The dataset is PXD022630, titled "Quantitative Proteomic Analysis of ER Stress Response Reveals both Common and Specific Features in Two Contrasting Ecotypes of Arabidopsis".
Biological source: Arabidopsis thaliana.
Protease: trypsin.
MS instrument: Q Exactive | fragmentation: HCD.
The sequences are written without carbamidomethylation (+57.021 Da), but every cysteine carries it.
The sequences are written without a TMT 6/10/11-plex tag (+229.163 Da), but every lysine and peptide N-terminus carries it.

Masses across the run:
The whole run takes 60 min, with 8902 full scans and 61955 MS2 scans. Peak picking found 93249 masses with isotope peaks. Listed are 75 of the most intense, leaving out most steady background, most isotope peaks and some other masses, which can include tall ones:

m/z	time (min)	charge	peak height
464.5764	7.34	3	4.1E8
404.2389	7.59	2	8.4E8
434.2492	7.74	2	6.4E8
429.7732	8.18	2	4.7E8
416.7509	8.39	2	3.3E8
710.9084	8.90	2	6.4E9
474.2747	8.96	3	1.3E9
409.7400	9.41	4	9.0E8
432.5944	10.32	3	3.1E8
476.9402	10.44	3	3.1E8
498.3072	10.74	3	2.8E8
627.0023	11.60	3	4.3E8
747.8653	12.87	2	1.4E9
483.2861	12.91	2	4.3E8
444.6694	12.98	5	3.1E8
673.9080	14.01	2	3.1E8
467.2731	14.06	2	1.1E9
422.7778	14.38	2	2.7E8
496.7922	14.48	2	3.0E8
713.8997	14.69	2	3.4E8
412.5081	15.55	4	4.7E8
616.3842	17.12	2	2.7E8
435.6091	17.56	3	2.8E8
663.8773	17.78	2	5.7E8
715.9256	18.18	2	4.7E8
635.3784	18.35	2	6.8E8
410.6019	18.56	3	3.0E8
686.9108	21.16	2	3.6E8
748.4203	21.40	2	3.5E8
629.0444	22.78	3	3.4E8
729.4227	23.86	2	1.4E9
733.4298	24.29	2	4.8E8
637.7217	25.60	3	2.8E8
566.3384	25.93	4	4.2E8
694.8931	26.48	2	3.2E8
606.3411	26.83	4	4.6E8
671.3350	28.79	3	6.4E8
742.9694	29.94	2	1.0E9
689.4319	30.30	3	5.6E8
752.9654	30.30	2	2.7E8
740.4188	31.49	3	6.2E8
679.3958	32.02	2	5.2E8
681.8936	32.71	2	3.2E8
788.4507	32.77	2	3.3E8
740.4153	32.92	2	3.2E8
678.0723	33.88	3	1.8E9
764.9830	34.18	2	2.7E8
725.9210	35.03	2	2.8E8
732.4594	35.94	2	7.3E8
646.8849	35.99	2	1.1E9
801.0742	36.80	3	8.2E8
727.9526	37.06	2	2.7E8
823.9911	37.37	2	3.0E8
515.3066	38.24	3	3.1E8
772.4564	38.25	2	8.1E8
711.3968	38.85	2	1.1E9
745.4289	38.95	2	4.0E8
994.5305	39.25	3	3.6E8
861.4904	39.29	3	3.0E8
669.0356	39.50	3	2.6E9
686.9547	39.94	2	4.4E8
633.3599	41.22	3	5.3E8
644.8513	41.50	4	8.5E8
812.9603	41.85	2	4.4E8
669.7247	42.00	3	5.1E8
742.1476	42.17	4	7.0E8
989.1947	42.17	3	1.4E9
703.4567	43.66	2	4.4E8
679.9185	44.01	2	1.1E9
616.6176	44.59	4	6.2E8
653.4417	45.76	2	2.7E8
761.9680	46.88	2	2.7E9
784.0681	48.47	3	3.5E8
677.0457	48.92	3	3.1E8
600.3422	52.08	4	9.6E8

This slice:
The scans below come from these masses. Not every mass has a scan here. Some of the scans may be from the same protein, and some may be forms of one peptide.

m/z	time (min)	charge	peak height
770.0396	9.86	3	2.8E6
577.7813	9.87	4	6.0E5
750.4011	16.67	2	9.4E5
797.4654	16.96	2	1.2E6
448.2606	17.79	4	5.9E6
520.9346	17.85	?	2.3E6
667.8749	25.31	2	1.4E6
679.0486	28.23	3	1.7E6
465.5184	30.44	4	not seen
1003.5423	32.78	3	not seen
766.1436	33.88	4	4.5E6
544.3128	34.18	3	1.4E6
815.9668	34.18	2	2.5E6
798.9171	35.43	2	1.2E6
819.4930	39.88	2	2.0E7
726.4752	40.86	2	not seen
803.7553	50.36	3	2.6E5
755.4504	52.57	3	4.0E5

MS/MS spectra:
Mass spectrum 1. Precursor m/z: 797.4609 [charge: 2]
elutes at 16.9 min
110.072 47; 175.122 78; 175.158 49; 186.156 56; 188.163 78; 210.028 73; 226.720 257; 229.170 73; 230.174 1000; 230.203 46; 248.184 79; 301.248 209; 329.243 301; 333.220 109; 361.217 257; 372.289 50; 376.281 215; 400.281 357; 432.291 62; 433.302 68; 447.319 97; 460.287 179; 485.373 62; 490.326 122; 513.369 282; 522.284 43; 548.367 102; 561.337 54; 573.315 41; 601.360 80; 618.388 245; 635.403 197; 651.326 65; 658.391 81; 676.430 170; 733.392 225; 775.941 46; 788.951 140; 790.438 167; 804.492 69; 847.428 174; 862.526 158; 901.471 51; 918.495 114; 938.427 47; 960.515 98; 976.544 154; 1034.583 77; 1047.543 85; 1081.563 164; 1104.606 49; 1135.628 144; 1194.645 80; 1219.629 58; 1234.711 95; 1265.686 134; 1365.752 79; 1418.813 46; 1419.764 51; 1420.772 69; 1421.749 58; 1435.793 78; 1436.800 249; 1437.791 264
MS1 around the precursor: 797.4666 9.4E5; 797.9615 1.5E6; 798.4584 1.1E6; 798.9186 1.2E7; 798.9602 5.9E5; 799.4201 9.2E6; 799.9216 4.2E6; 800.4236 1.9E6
Peak assignments: 230.174 whole tag; 301.248 a1; 329.243 b1; 372.289 a2; 376.281 y1; 400.281 b2; 433.302 y2; 485.373 a3; 490.326 y3; 513.369 b3; 601.360 y4-NH3; 618.388 y4; 676.430 b4; 788.951 parent-NH3^2; 790.438 y6; 804.492 b5; 901.471 y7-NH3; 918.495 y7; 976.544 b7; 1081.563 y8; 1104.606 b8; 1194.645 y9; 1265.686 y10
Possible identities:
* VALYQGDQGGK [secure]

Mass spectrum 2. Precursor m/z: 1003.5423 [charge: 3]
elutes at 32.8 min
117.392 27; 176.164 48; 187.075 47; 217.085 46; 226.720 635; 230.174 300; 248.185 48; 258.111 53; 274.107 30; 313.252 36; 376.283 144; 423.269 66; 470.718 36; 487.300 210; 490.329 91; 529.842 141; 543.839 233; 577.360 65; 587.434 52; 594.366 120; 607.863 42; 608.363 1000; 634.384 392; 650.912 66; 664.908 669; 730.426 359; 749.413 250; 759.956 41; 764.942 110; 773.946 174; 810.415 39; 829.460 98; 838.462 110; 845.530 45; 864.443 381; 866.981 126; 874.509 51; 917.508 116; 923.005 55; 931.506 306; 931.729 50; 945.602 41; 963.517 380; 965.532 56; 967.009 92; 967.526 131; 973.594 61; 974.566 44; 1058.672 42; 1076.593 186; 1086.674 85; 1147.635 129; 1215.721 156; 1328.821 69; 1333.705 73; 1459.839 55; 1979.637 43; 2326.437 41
Peak assignments: 187.075 internal EG; 217.085 internal SE; 230.174 whole tag; 258.111 internal EQ; 274.107 internal SEG; 376.283 y1; 423.269 b3^2; 487.300 b4^2; 490.329 y2; 543.839 b5^2; 577.360 y3; 587.434 b1; 608.363 b6^2; 634.384 y4; 664.908 b7^2; 730.426 b8^2; 749.413 y5; 764.942 b9-H2O^2; 773.946 b9^2; 829.460 b10-H2O^2; 838.462 b10^2; 845.530 b3; 864.443 y6; 866.981 b11^2; 931.506 b12^2; 945.602 a4; 963.517 y7; 967.009 b13^2; 967.526 b13^2 isotope; 973.594 b4; 1058.672 a5; 1076.593 y8; 1086.674 b5; 1147.635 y9; 1215.721 b6; 1328.821 b7; 1333.705 y11; 1459.839 b8
Possible identities:
* KEEQIEIMSEGEAIVDDGSNK [uncertain]
* KEEQIELMSEGEAIVDDGSNK [uncertain]
Mass alone cannot separate the I and L versions.

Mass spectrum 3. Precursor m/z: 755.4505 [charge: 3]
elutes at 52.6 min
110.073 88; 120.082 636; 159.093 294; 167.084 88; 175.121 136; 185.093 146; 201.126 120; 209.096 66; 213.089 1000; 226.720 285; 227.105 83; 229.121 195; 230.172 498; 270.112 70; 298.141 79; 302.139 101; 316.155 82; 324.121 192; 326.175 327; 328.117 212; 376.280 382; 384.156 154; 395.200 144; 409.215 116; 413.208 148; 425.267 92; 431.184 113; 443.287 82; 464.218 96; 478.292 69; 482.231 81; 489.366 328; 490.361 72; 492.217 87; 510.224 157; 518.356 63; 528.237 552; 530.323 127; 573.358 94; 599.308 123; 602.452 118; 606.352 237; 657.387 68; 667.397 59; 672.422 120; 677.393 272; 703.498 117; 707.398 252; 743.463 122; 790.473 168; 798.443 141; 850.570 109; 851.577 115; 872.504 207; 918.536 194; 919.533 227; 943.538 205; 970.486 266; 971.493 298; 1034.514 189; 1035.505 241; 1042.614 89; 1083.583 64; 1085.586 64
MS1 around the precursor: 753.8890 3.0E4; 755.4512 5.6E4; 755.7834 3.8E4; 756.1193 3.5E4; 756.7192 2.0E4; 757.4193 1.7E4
Peak assignments: 120.082 immonium F; 230.172 whole tag; 270.112 internal PDG; 376.280 y1; 384.156 internal PDGN; 443.287 b2; 489.366 y2; 490.361 y2 isotope; 530.323 b3; 602.452 y3; 677.393 b4; 703.498 y4; 790.473 b5; 850.570 y5; 851.577 y5 isotope; 918.536 b6; 919.533 b6 isotope
Possible identities:
* NVSFLQPDGNIFTIIK [secure]
Likely co-fragmented peptide: FTQTPDDFIGDMLEHLR, charge 3, m/z 755.39; its peaks: 175.121 y1; 425.267 y3; 478.292 b2; 606.352 b3; 667.397 y5; 707.398 b4; 798.443 y6; 970.486 y8; 1034.514 b7; 1083.583 y9

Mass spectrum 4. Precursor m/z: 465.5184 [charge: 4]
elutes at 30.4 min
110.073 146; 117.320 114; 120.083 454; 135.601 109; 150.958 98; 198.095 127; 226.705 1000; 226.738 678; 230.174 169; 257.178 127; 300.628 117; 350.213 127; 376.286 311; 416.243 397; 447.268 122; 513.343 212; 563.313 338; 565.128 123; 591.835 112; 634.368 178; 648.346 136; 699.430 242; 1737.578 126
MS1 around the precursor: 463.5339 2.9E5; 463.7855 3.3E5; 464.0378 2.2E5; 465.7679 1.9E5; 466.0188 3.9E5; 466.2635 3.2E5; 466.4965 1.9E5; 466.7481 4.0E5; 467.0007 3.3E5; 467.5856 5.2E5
Peak assignments: 110.073 immonium H; 120.083 immonium F; 230.174 whole tag; 257.178 y2^2; 350.213 y3^2; 376.286 y1; 416.243 b2; 513.343 y2; 563.313 b3; 634.368 b4; 699.430 y3
Possible identities:
* ADFAQEVAVWHK [probable]

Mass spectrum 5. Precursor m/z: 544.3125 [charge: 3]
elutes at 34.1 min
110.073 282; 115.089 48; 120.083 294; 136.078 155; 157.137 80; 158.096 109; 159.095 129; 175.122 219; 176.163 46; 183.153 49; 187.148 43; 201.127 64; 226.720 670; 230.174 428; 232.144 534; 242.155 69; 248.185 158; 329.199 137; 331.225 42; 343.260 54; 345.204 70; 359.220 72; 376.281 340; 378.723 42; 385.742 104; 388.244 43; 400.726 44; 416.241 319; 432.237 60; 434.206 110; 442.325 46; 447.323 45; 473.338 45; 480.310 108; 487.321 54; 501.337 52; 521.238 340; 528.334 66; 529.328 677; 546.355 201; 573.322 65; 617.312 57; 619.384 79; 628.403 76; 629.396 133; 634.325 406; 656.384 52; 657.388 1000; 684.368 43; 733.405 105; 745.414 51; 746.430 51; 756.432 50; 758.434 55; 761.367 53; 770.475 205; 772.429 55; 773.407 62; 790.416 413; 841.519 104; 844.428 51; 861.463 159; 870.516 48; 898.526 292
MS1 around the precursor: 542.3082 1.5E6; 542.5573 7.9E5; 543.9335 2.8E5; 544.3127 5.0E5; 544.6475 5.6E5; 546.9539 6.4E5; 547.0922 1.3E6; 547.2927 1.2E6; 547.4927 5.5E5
Peak assignments: 158.096 y1-NH3; 175.122 y1; 201.127 internal LS; 230.174 whole tag; 232.144 y2; 242.155 internal LQ; 345.204 b1; 388.244 a2; 416.241 b2; 434.206 y4; 501.337 a3; 521.238 y5; 529.328 b3; 629.396 a4; 634.325 y6; 657.388 b4; 733.405 y7; 770.475 b5; 790.416 y8; 841.519 b6; 844.428 y9-NH3; 861.463 y9; 898.526 b7
Possible identities:
* DALQLAGVLSSDGR [secure]

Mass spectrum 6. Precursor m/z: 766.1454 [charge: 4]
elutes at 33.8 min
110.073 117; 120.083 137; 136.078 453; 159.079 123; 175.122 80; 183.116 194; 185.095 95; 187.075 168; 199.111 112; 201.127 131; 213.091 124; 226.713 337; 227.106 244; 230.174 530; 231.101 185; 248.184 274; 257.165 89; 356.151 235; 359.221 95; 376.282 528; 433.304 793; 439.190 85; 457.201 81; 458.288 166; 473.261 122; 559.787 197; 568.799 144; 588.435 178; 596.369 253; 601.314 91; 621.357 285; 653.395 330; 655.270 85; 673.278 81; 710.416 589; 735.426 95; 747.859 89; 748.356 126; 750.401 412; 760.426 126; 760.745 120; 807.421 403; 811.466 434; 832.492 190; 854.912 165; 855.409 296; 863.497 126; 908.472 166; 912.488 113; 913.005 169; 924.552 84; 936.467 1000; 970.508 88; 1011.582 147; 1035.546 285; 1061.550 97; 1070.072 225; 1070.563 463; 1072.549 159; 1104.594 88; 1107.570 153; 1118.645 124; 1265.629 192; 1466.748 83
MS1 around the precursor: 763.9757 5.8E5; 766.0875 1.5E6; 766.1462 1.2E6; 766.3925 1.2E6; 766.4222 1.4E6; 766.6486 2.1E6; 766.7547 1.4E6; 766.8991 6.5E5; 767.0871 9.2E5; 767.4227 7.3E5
Peak assignments: 136.078 immonium Y; 159.079 internal TG; 183.116 internal VT-H2O; 185.095 internal SP; 187.075 internal EG; 199.111 internal PE-CO; 201.127 internal VT; 213.091 internal TE-H2O; 227.106 internal PE; 230.174 whole tag; 231.101 internal TE; 356.151 internal PEE; 359.221 b1; 376.282 y1; 433.304 y2; 457.201 internal PEET; 458.288 b2; 596.369 y3; 621.357 b3; 653.395 y4; 673.278 internal PEETES; 710.416 y5; 750.401 b4; 807.421 b5; 811.466 y6; 908.472 a6; 924.552 y7; 936.467 b6; 1011.582 y8; 1035.546 b7; 1265.629 b9
Possible identities:
* EVYEGEVTELSPEETESLTGGYGK [secure]

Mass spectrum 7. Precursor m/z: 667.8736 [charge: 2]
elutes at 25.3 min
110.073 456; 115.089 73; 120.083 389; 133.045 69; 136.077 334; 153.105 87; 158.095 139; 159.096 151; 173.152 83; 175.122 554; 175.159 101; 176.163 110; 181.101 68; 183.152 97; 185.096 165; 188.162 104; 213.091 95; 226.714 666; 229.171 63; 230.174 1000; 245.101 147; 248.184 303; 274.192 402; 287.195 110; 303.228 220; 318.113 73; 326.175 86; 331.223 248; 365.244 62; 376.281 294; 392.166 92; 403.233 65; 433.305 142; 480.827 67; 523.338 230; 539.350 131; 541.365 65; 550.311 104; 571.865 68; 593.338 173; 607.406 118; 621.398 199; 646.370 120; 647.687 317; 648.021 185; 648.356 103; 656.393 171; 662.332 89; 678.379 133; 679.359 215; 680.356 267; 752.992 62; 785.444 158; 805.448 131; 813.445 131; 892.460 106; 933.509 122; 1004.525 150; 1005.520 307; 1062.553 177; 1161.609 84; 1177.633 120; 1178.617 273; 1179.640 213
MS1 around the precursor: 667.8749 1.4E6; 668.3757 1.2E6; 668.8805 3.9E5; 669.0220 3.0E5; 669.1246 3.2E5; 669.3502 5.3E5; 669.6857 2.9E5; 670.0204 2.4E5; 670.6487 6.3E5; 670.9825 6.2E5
Peak assignments: 120.083 immonium F; 158.095 y1-NH3; 175.122 y1; 230.174 whole tag; 274.192 y2; 303.228 a1; 326.175 internal PID; 331.223 b1; 403.233 y3; 541.365 b3; 550.311 y4; 656.393 b4; 662.332 y5-NH3; 679.359 y5; 785.444 b5; 1004.525 y8
Possible identities:
* TPIDEFEVR [secure]

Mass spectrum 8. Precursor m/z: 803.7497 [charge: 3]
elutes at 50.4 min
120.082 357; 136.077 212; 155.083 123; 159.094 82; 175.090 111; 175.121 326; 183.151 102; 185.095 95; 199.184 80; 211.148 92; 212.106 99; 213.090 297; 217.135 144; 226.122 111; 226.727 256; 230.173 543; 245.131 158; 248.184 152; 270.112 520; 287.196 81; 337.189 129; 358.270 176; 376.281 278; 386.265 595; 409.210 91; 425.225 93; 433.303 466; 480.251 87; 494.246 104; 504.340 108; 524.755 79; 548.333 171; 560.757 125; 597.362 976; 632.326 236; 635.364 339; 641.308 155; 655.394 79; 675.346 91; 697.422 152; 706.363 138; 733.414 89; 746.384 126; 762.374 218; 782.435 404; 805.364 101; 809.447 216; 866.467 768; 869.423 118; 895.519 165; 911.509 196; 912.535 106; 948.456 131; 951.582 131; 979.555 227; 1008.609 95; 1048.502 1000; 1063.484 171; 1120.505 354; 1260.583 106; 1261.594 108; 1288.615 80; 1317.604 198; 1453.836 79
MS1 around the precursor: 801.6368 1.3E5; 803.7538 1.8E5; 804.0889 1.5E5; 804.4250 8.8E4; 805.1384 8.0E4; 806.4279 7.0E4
Peak assignments: 120.082 immonium F; 136.077 immonium Y; 155.083 internal GP; 175.121 y1; 185.095 internal PD-CO; 212.106 internal PN; 213.090 internal PD; 217.135 internal PF-CO; 230.173 whole tag; 245.131 internal PF; 270.112 internal PDG; 287.196 b1; 358.270 a2; 386.265 b2; 494.246 y4; 524.755 y8^2; 597.362 b4; 641.308 y5; 809.447 b6; 866.467 b7; 979.555 b8; 1048.502 y8; 1260.583 y10; 1261.594 y10 isotope; 1317.604 y11
Possible identities:
* GVPNPDGIIGPDPFYFGFDR [secure]

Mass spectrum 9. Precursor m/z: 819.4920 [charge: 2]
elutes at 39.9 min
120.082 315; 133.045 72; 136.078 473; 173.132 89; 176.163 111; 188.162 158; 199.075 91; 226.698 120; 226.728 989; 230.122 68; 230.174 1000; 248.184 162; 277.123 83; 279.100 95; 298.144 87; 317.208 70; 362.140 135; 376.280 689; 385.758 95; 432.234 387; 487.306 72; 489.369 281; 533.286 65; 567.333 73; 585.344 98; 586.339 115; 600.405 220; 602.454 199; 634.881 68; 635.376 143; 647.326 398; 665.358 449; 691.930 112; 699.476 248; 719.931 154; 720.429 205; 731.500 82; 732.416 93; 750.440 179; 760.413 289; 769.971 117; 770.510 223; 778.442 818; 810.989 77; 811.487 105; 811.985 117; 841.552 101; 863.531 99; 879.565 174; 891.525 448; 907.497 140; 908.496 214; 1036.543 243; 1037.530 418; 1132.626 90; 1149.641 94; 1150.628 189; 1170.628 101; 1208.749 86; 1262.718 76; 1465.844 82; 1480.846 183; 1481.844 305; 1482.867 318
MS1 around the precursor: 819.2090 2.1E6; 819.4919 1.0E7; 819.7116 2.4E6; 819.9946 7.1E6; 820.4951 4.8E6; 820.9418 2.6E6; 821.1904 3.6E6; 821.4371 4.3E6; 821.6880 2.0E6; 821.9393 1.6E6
Peak assignments: 120.082 immonium F; 230.174 whole tag; 317.208 b1; 376.280 y1; 432.234 b2; 489.369 y2; 533.286 b3; 602.454 y3; 647.326 b4; 731.500 y4; 732.416 a5; 760.413 b5; 810.989 parent-NH3^2; 811.487 parent-NH3^2 isotope; 811.985 parent-NH3^2 2nd isotope; 907.497 b6; 1036.543 b7; 1132.626 b8-NH3; 1149.641 b8; 1262.718 b9
Possible identities:
* SDTNLFEIIK [secure]

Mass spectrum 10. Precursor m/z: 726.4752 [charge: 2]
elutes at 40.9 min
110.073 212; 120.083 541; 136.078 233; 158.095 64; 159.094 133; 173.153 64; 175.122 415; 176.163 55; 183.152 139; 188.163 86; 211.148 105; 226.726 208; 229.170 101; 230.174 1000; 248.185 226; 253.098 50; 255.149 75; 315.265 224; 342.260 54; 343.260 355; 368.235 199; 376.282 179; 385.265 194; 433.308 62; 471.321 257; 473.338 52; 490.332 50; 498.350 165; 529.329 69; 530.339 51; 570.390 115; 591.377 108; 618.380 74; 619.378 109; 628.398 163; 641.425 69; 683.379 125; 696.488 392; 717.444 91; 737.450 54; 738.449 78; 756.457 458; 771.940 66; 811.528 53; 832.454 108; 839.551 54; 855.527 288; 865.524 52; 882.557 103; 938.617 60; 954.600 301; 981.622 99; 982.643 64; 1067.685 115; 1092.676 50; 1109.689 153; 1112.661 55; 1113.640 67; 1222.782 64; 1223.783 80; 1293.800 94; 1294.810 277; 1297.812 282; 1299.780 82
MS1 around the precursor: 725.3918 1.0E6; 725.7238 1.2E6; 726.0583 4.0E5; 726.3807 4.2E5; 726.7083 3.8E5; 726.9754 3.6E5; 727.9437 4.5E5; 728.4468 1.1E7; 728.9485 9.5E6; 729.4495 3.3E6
Peak assignments: 158.095 y1-NH3; 175.122 y1; 183.152 internal IP-CO; 211.148 internal IP; 230.174 whole tag; 315.265 a1; 343.260 b1; 368.235 y3-NH3; 385.265 y3; 471.321 b2; 498.350 y4; 570.390 b3; 641.425 b4; 696.488 y6; 738.449 b5-H2O; 756.457 b5; 855.527 b6; 865.524 y8-NH3; 882.557 y8; 954.600 b7; 981.622 y9; 1067.685 b8; 1109.689 y10
Possible identities:
* LQVADVVIPLR [secure]

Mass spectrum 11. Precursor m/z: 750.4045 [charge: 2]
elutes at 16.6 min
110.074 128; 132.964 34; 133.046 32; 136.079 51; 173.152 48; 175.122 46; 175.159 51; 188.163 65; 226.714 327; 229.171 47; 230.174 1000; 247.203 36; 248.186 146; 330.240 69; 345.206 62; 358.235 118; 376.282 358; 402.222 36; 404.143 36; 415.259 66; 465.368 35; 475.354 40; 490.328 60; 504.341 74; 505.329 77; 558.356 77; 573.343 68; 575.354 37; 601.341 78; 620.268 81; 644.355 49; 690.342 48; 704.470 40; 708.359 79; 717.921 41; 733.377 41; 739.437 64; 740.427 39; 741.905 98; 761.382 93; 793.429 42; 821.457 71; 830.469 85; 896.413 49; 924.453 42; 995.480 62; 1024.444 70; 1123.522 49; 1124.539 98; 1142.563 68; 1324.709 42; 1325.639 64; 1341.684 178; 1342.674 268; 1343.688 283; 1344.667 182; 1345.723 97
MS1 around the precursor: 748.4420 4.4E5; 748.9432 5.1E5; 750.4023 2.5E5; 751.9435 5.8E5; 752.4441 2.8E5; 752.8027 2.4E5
Peak assignments: 133.046 immonium C(cam); 136.079 immonium Y; 230.174 whole tag; 330.240 a1; 358.235 b1; 376.282 y1; 404.143 internal GWC; 415.259 b2; 505.329 y2; 558.356 y3-H2O; 573.343 a3; 601.341 b3; 733.377 a4; 739.437 y4; 740.427 y4 isotope; 741.905 parent-NH3^2; 761.382 b4; 924.453 b5; 995.480 b6; 1124.539 b7; 1142.563 y7
Possible identities:
* QGWCYAEK [secure]

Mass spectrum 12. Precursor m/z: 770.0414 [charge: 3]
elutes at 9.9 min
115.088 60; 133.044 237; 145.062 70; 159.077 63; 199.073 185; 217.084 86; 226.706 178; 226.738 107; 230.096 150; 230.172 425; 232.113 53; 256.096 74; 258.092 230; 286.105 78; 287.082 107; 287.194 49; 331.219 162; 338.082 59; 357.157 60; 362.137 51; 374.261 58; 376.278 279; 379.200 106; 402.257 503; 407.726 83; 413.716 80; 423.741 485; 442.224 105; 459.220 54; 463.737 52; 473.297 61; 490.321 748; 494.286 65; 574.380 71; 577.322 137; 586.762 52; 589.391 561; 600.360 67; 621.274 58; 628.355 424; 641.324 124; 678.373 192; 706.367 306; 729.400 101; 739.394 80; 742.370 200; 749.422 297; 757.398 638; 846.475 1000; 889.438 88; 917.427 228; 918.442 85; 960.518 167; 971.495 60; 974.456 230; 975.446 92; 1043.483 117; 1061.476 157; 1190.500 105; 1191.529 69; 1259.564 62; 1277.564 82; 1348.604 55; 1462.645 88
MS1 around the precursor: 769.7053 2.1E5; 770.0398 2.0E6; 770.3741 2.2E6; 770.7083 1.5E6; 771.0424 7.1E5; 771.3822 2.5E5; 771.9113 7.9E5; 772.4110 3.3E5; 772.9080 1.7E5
Peak assignments: 133.044 immonium C(cam); 145.062 internal GS; 159.077 internal SA; 199.073 internal SE-H2O; 217.084 internal SE; 230.096 internal PC-CO; 230.172 whole tag; 258.092 internal PC; 331.219 b1; 357.157 internal PCV; 374.261 a2; 376.278 y1; 402.257 b2; 423.741 y5^2; 473.297 y2-NH3; 490.321 y2; 589.391 y3; 600.360 a4; 628.355 b4; 729.400 a5; 739.394 b5-H2O; 749.422 y4; 757.398 b5; 846.475 y5; 889.438 a6; 917.427 b6; 918.442 b6 isotope; 960.518 y6; 974.456 b7; 975.446 b7 isotope; 1061.476 b8; 1277.564 b10; 1348.604 b11; 1462.645 b12
Possible identities:
* TAPEECGSESANPCVNK [secure]

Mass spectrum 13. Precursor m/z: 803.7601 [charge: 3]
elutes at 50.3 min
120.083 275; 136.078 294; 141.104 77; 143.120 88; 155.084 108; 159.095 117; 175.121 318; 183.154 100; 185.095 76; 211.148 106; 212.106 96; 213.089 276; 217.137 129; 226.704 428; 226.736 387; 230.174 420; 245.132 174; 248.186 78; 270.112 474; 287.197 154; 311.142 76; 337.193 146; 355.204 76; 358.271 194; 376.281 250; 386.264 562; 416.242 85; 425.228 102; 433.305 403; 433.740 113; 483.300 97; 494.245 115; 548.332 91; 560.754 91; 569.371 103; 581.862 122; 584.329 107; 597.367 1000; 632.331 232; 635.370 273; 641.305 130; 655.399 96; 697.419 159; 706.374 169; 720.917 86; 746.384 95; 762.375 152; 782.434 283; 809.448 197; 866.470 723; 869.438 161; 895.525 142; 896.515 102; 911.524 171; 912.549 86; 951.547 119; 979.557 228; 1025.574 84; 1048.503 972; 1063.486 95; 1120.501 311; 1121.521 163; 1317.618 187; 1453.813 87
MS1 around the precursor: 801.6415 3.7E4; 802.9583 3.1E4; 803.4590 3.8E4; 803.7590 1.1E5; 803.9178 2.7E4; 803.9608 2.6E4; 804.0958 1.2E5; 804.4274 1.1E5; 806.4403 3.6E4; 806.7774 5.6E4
Same precursor as scan 8 and at about the same time. Shared peaks include scan 8's b6, b7, b8, y1, y4, y5, y8 and y11.
Peak assignments: 120.083 immonium F; 136.078 immonium Y; 155.084 internal GP; 175.121 y1; 185.095 internal PD-CO; 212.106 internal PN; 213.089 internal PD; 217.137 internal PF-CO; 230.174 whole tag; 245.132 internal PF; 270.112 internal PDG; 287.197 b1; 311.142 internal FY; 358.271 a2; 386.264 b2; 494.245 y4; 569.371 a4; 597.367 b4; 641.305 y5; 809.448 b6; 866.470 b7; 979.557 b8; 1048.503 y8; 1317.618 y11
Possible identities:
* GVPNPDGIIGPDPFYFGFDR [secure]

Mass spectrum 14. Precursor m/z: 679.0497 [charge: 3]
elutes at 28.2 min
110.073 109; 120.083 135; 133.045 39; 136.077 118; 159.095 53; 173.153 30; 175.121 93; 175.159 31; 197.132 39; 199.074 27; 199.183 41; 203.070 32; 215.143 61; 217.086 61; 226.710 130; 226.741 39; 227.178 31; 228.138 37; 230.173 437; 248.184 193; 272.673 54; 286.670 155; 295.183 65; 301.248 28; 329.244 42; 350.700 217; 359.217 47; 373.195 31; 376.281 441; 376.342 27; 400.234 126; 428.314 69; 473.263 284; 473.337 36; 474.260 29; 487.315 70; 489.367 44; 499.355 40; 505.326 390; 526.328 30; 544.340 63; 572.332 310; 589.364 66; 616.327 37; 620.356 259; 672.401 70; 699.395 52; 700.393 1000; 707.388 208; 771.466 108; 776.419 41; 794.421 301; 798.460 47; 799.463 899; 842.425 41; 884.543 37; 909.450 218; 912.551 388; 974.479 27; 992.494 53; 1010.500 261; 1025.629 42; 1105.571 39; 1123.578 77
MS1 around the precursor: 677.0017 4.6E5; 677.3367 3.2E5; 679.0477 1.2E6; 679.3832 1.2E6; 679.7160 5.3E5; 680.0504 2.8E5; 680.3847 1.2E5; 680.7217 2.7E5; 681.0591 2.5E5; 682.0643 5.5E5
Peak assignments: 197.132 internal LT-H2O; 199.074 internal TD-H2O; 199.183 internal LL-CO; 203.070 internal DS; 215.143 internal LT; 217.086 internal TD; 227.178 internal LL; 228.138 internal VQ; 230.173 whole tag; 359.217 b1; 376.281 y1; 473.263 b2; 474.260 b2 isotope; 487.315 y2-H2O; 505.326 y2; 544.340 a3; 572.332 b3; 620.356 y3; 672.401 a4; 700.393 b4; 707.388 y4; 771.466 a5; 794.421 y5; 799.463 b5; 884.543 a6; 909.450 y6; 912.551 b6; 992.494 y7-H2O; 1010.500 y7; 1025.629 b7; 1105.571 y8-H2O; 1123.578 y8
Possible identities:
* ENVQVLLTDSSDEK [secure]

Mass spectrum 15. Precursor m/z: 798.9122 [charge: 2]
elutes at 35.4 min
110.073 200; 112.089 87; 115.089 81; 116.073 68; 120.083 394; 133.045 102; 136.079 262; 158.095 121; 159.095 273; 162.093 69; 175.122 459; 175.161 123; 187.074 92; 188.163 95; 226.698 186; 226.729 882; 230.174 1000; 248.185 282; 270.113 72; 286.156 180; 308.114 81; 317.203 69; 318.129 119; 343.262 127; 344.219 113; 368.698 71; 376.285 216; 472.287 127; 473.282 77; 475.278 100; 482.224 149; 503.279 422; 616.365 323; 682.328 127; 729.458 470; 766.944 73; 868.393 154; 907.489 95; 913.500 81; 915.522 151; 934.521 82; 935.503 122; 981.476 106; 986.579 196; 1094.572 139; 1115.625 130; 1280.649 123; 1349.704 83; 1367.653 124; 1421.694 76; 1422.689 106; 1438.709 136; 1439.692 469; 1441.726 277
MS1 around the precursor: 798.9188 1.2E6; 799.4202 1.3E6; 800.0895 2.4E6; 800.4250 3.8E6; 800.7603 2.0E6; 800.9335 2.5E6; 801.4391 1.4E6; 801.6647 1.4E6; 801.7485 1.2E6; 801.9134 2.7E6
Peak assignments: 112.089 immonium R-NH3; 120.083 immonium F; 133.045 immonium C(cam); 158.095 y1-NH3; 159.095 immonium W; 175.122 y1; 230.174 whole tag; 317.203 b1; 318.129 y2-NH3; 475.278 a3; 482.224 y3; 503.279 b3; 616.365 b4; 682.328 y5; 729.458 b5; 868.393 y6; 915.522 b6; 981.476 y7; 986.579 b7; 1094.572 y8; 1115.625 b8; 1280.649 y10; 1422.689 b10
Possible identities:
* SGEILWAEFCR [secure]

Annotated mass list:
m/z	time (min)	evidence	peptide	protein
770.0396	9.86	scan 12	TAPEECGSESANPCVNK	IRT1
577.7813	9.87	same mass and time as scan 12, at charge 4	TAPEECGSESANPCVNK	IRT1
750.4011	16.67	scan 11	QGWCYAEK	CXE7
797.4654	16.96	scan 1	VALYQGDQGGK	CYP71
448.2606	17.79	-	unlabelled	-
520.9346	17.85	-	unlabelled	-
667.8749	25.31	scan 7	TPIDEFEVR	CXE7
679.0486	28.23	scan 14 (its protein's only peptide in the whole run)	ENVQVLLTDSSDEK	AIG2LD (rests on one peptide)
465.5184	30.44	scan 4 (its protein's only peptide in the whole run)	ADFAQEVAVWHK	CBC2 (rests on one peptide)
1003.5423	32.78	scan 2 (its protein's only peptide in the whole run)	KEEQIEIMSEGEAIVDDGSNK (I or L uncertain)	hypothetical protein (A0A5S9XY13) (rests on one peptide)
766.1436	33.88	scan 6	EVYEGEVTELSPEETESLTGGYGK	RIN1
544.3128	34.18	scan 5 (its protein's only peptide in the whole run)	DALQLAGVLSSDGR	SLP1 (rests on one peptide)
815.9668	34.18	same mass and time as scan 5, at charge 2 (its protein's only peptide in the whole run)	DALQLAGVLSSDGR	SLP1 (rests on one peptide)
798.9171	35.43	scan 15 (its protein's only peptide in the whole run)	SGEILWAEFCR	DUF7026 domain-containing protein (Q9FGE8) (rests on one peptide)
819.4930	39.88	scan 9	SDTNLFEIIK	CYP71
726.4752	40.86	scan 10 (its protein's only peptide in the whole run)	LQVADVVIPLR	hypothetical protein (A0A7G2F699) (rests on one peptide)
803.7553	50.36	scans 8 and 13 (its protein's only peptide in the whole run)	GVPNPDGIIGPDPFYFGFDR	NPC1 (rests on one peptide)
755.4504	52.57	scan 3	NVSFLQPDGNIFTIIK	IRT1

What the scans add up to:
- Scans 1 and 9: 2 peptides of Peptidyl-prolyl cis-trans isomerase CYP71 (CYP71, Q8W4D0). These scans cover residues 248-257 and 386-396 of its 631 residues.
- Scans 3 and 12: 2 peptides of Fe(2+) transport protein 1 (IRT1, Q38856). These scans cover residues 29-45 and 75-90 of its 347 residues.
- Scans 7 and 11: 2 peptides of Probable carboxylesterase 7 (CXE7, Q9ZQ91). These scans cover residues 196-204 and 260-267 of its 312 residues.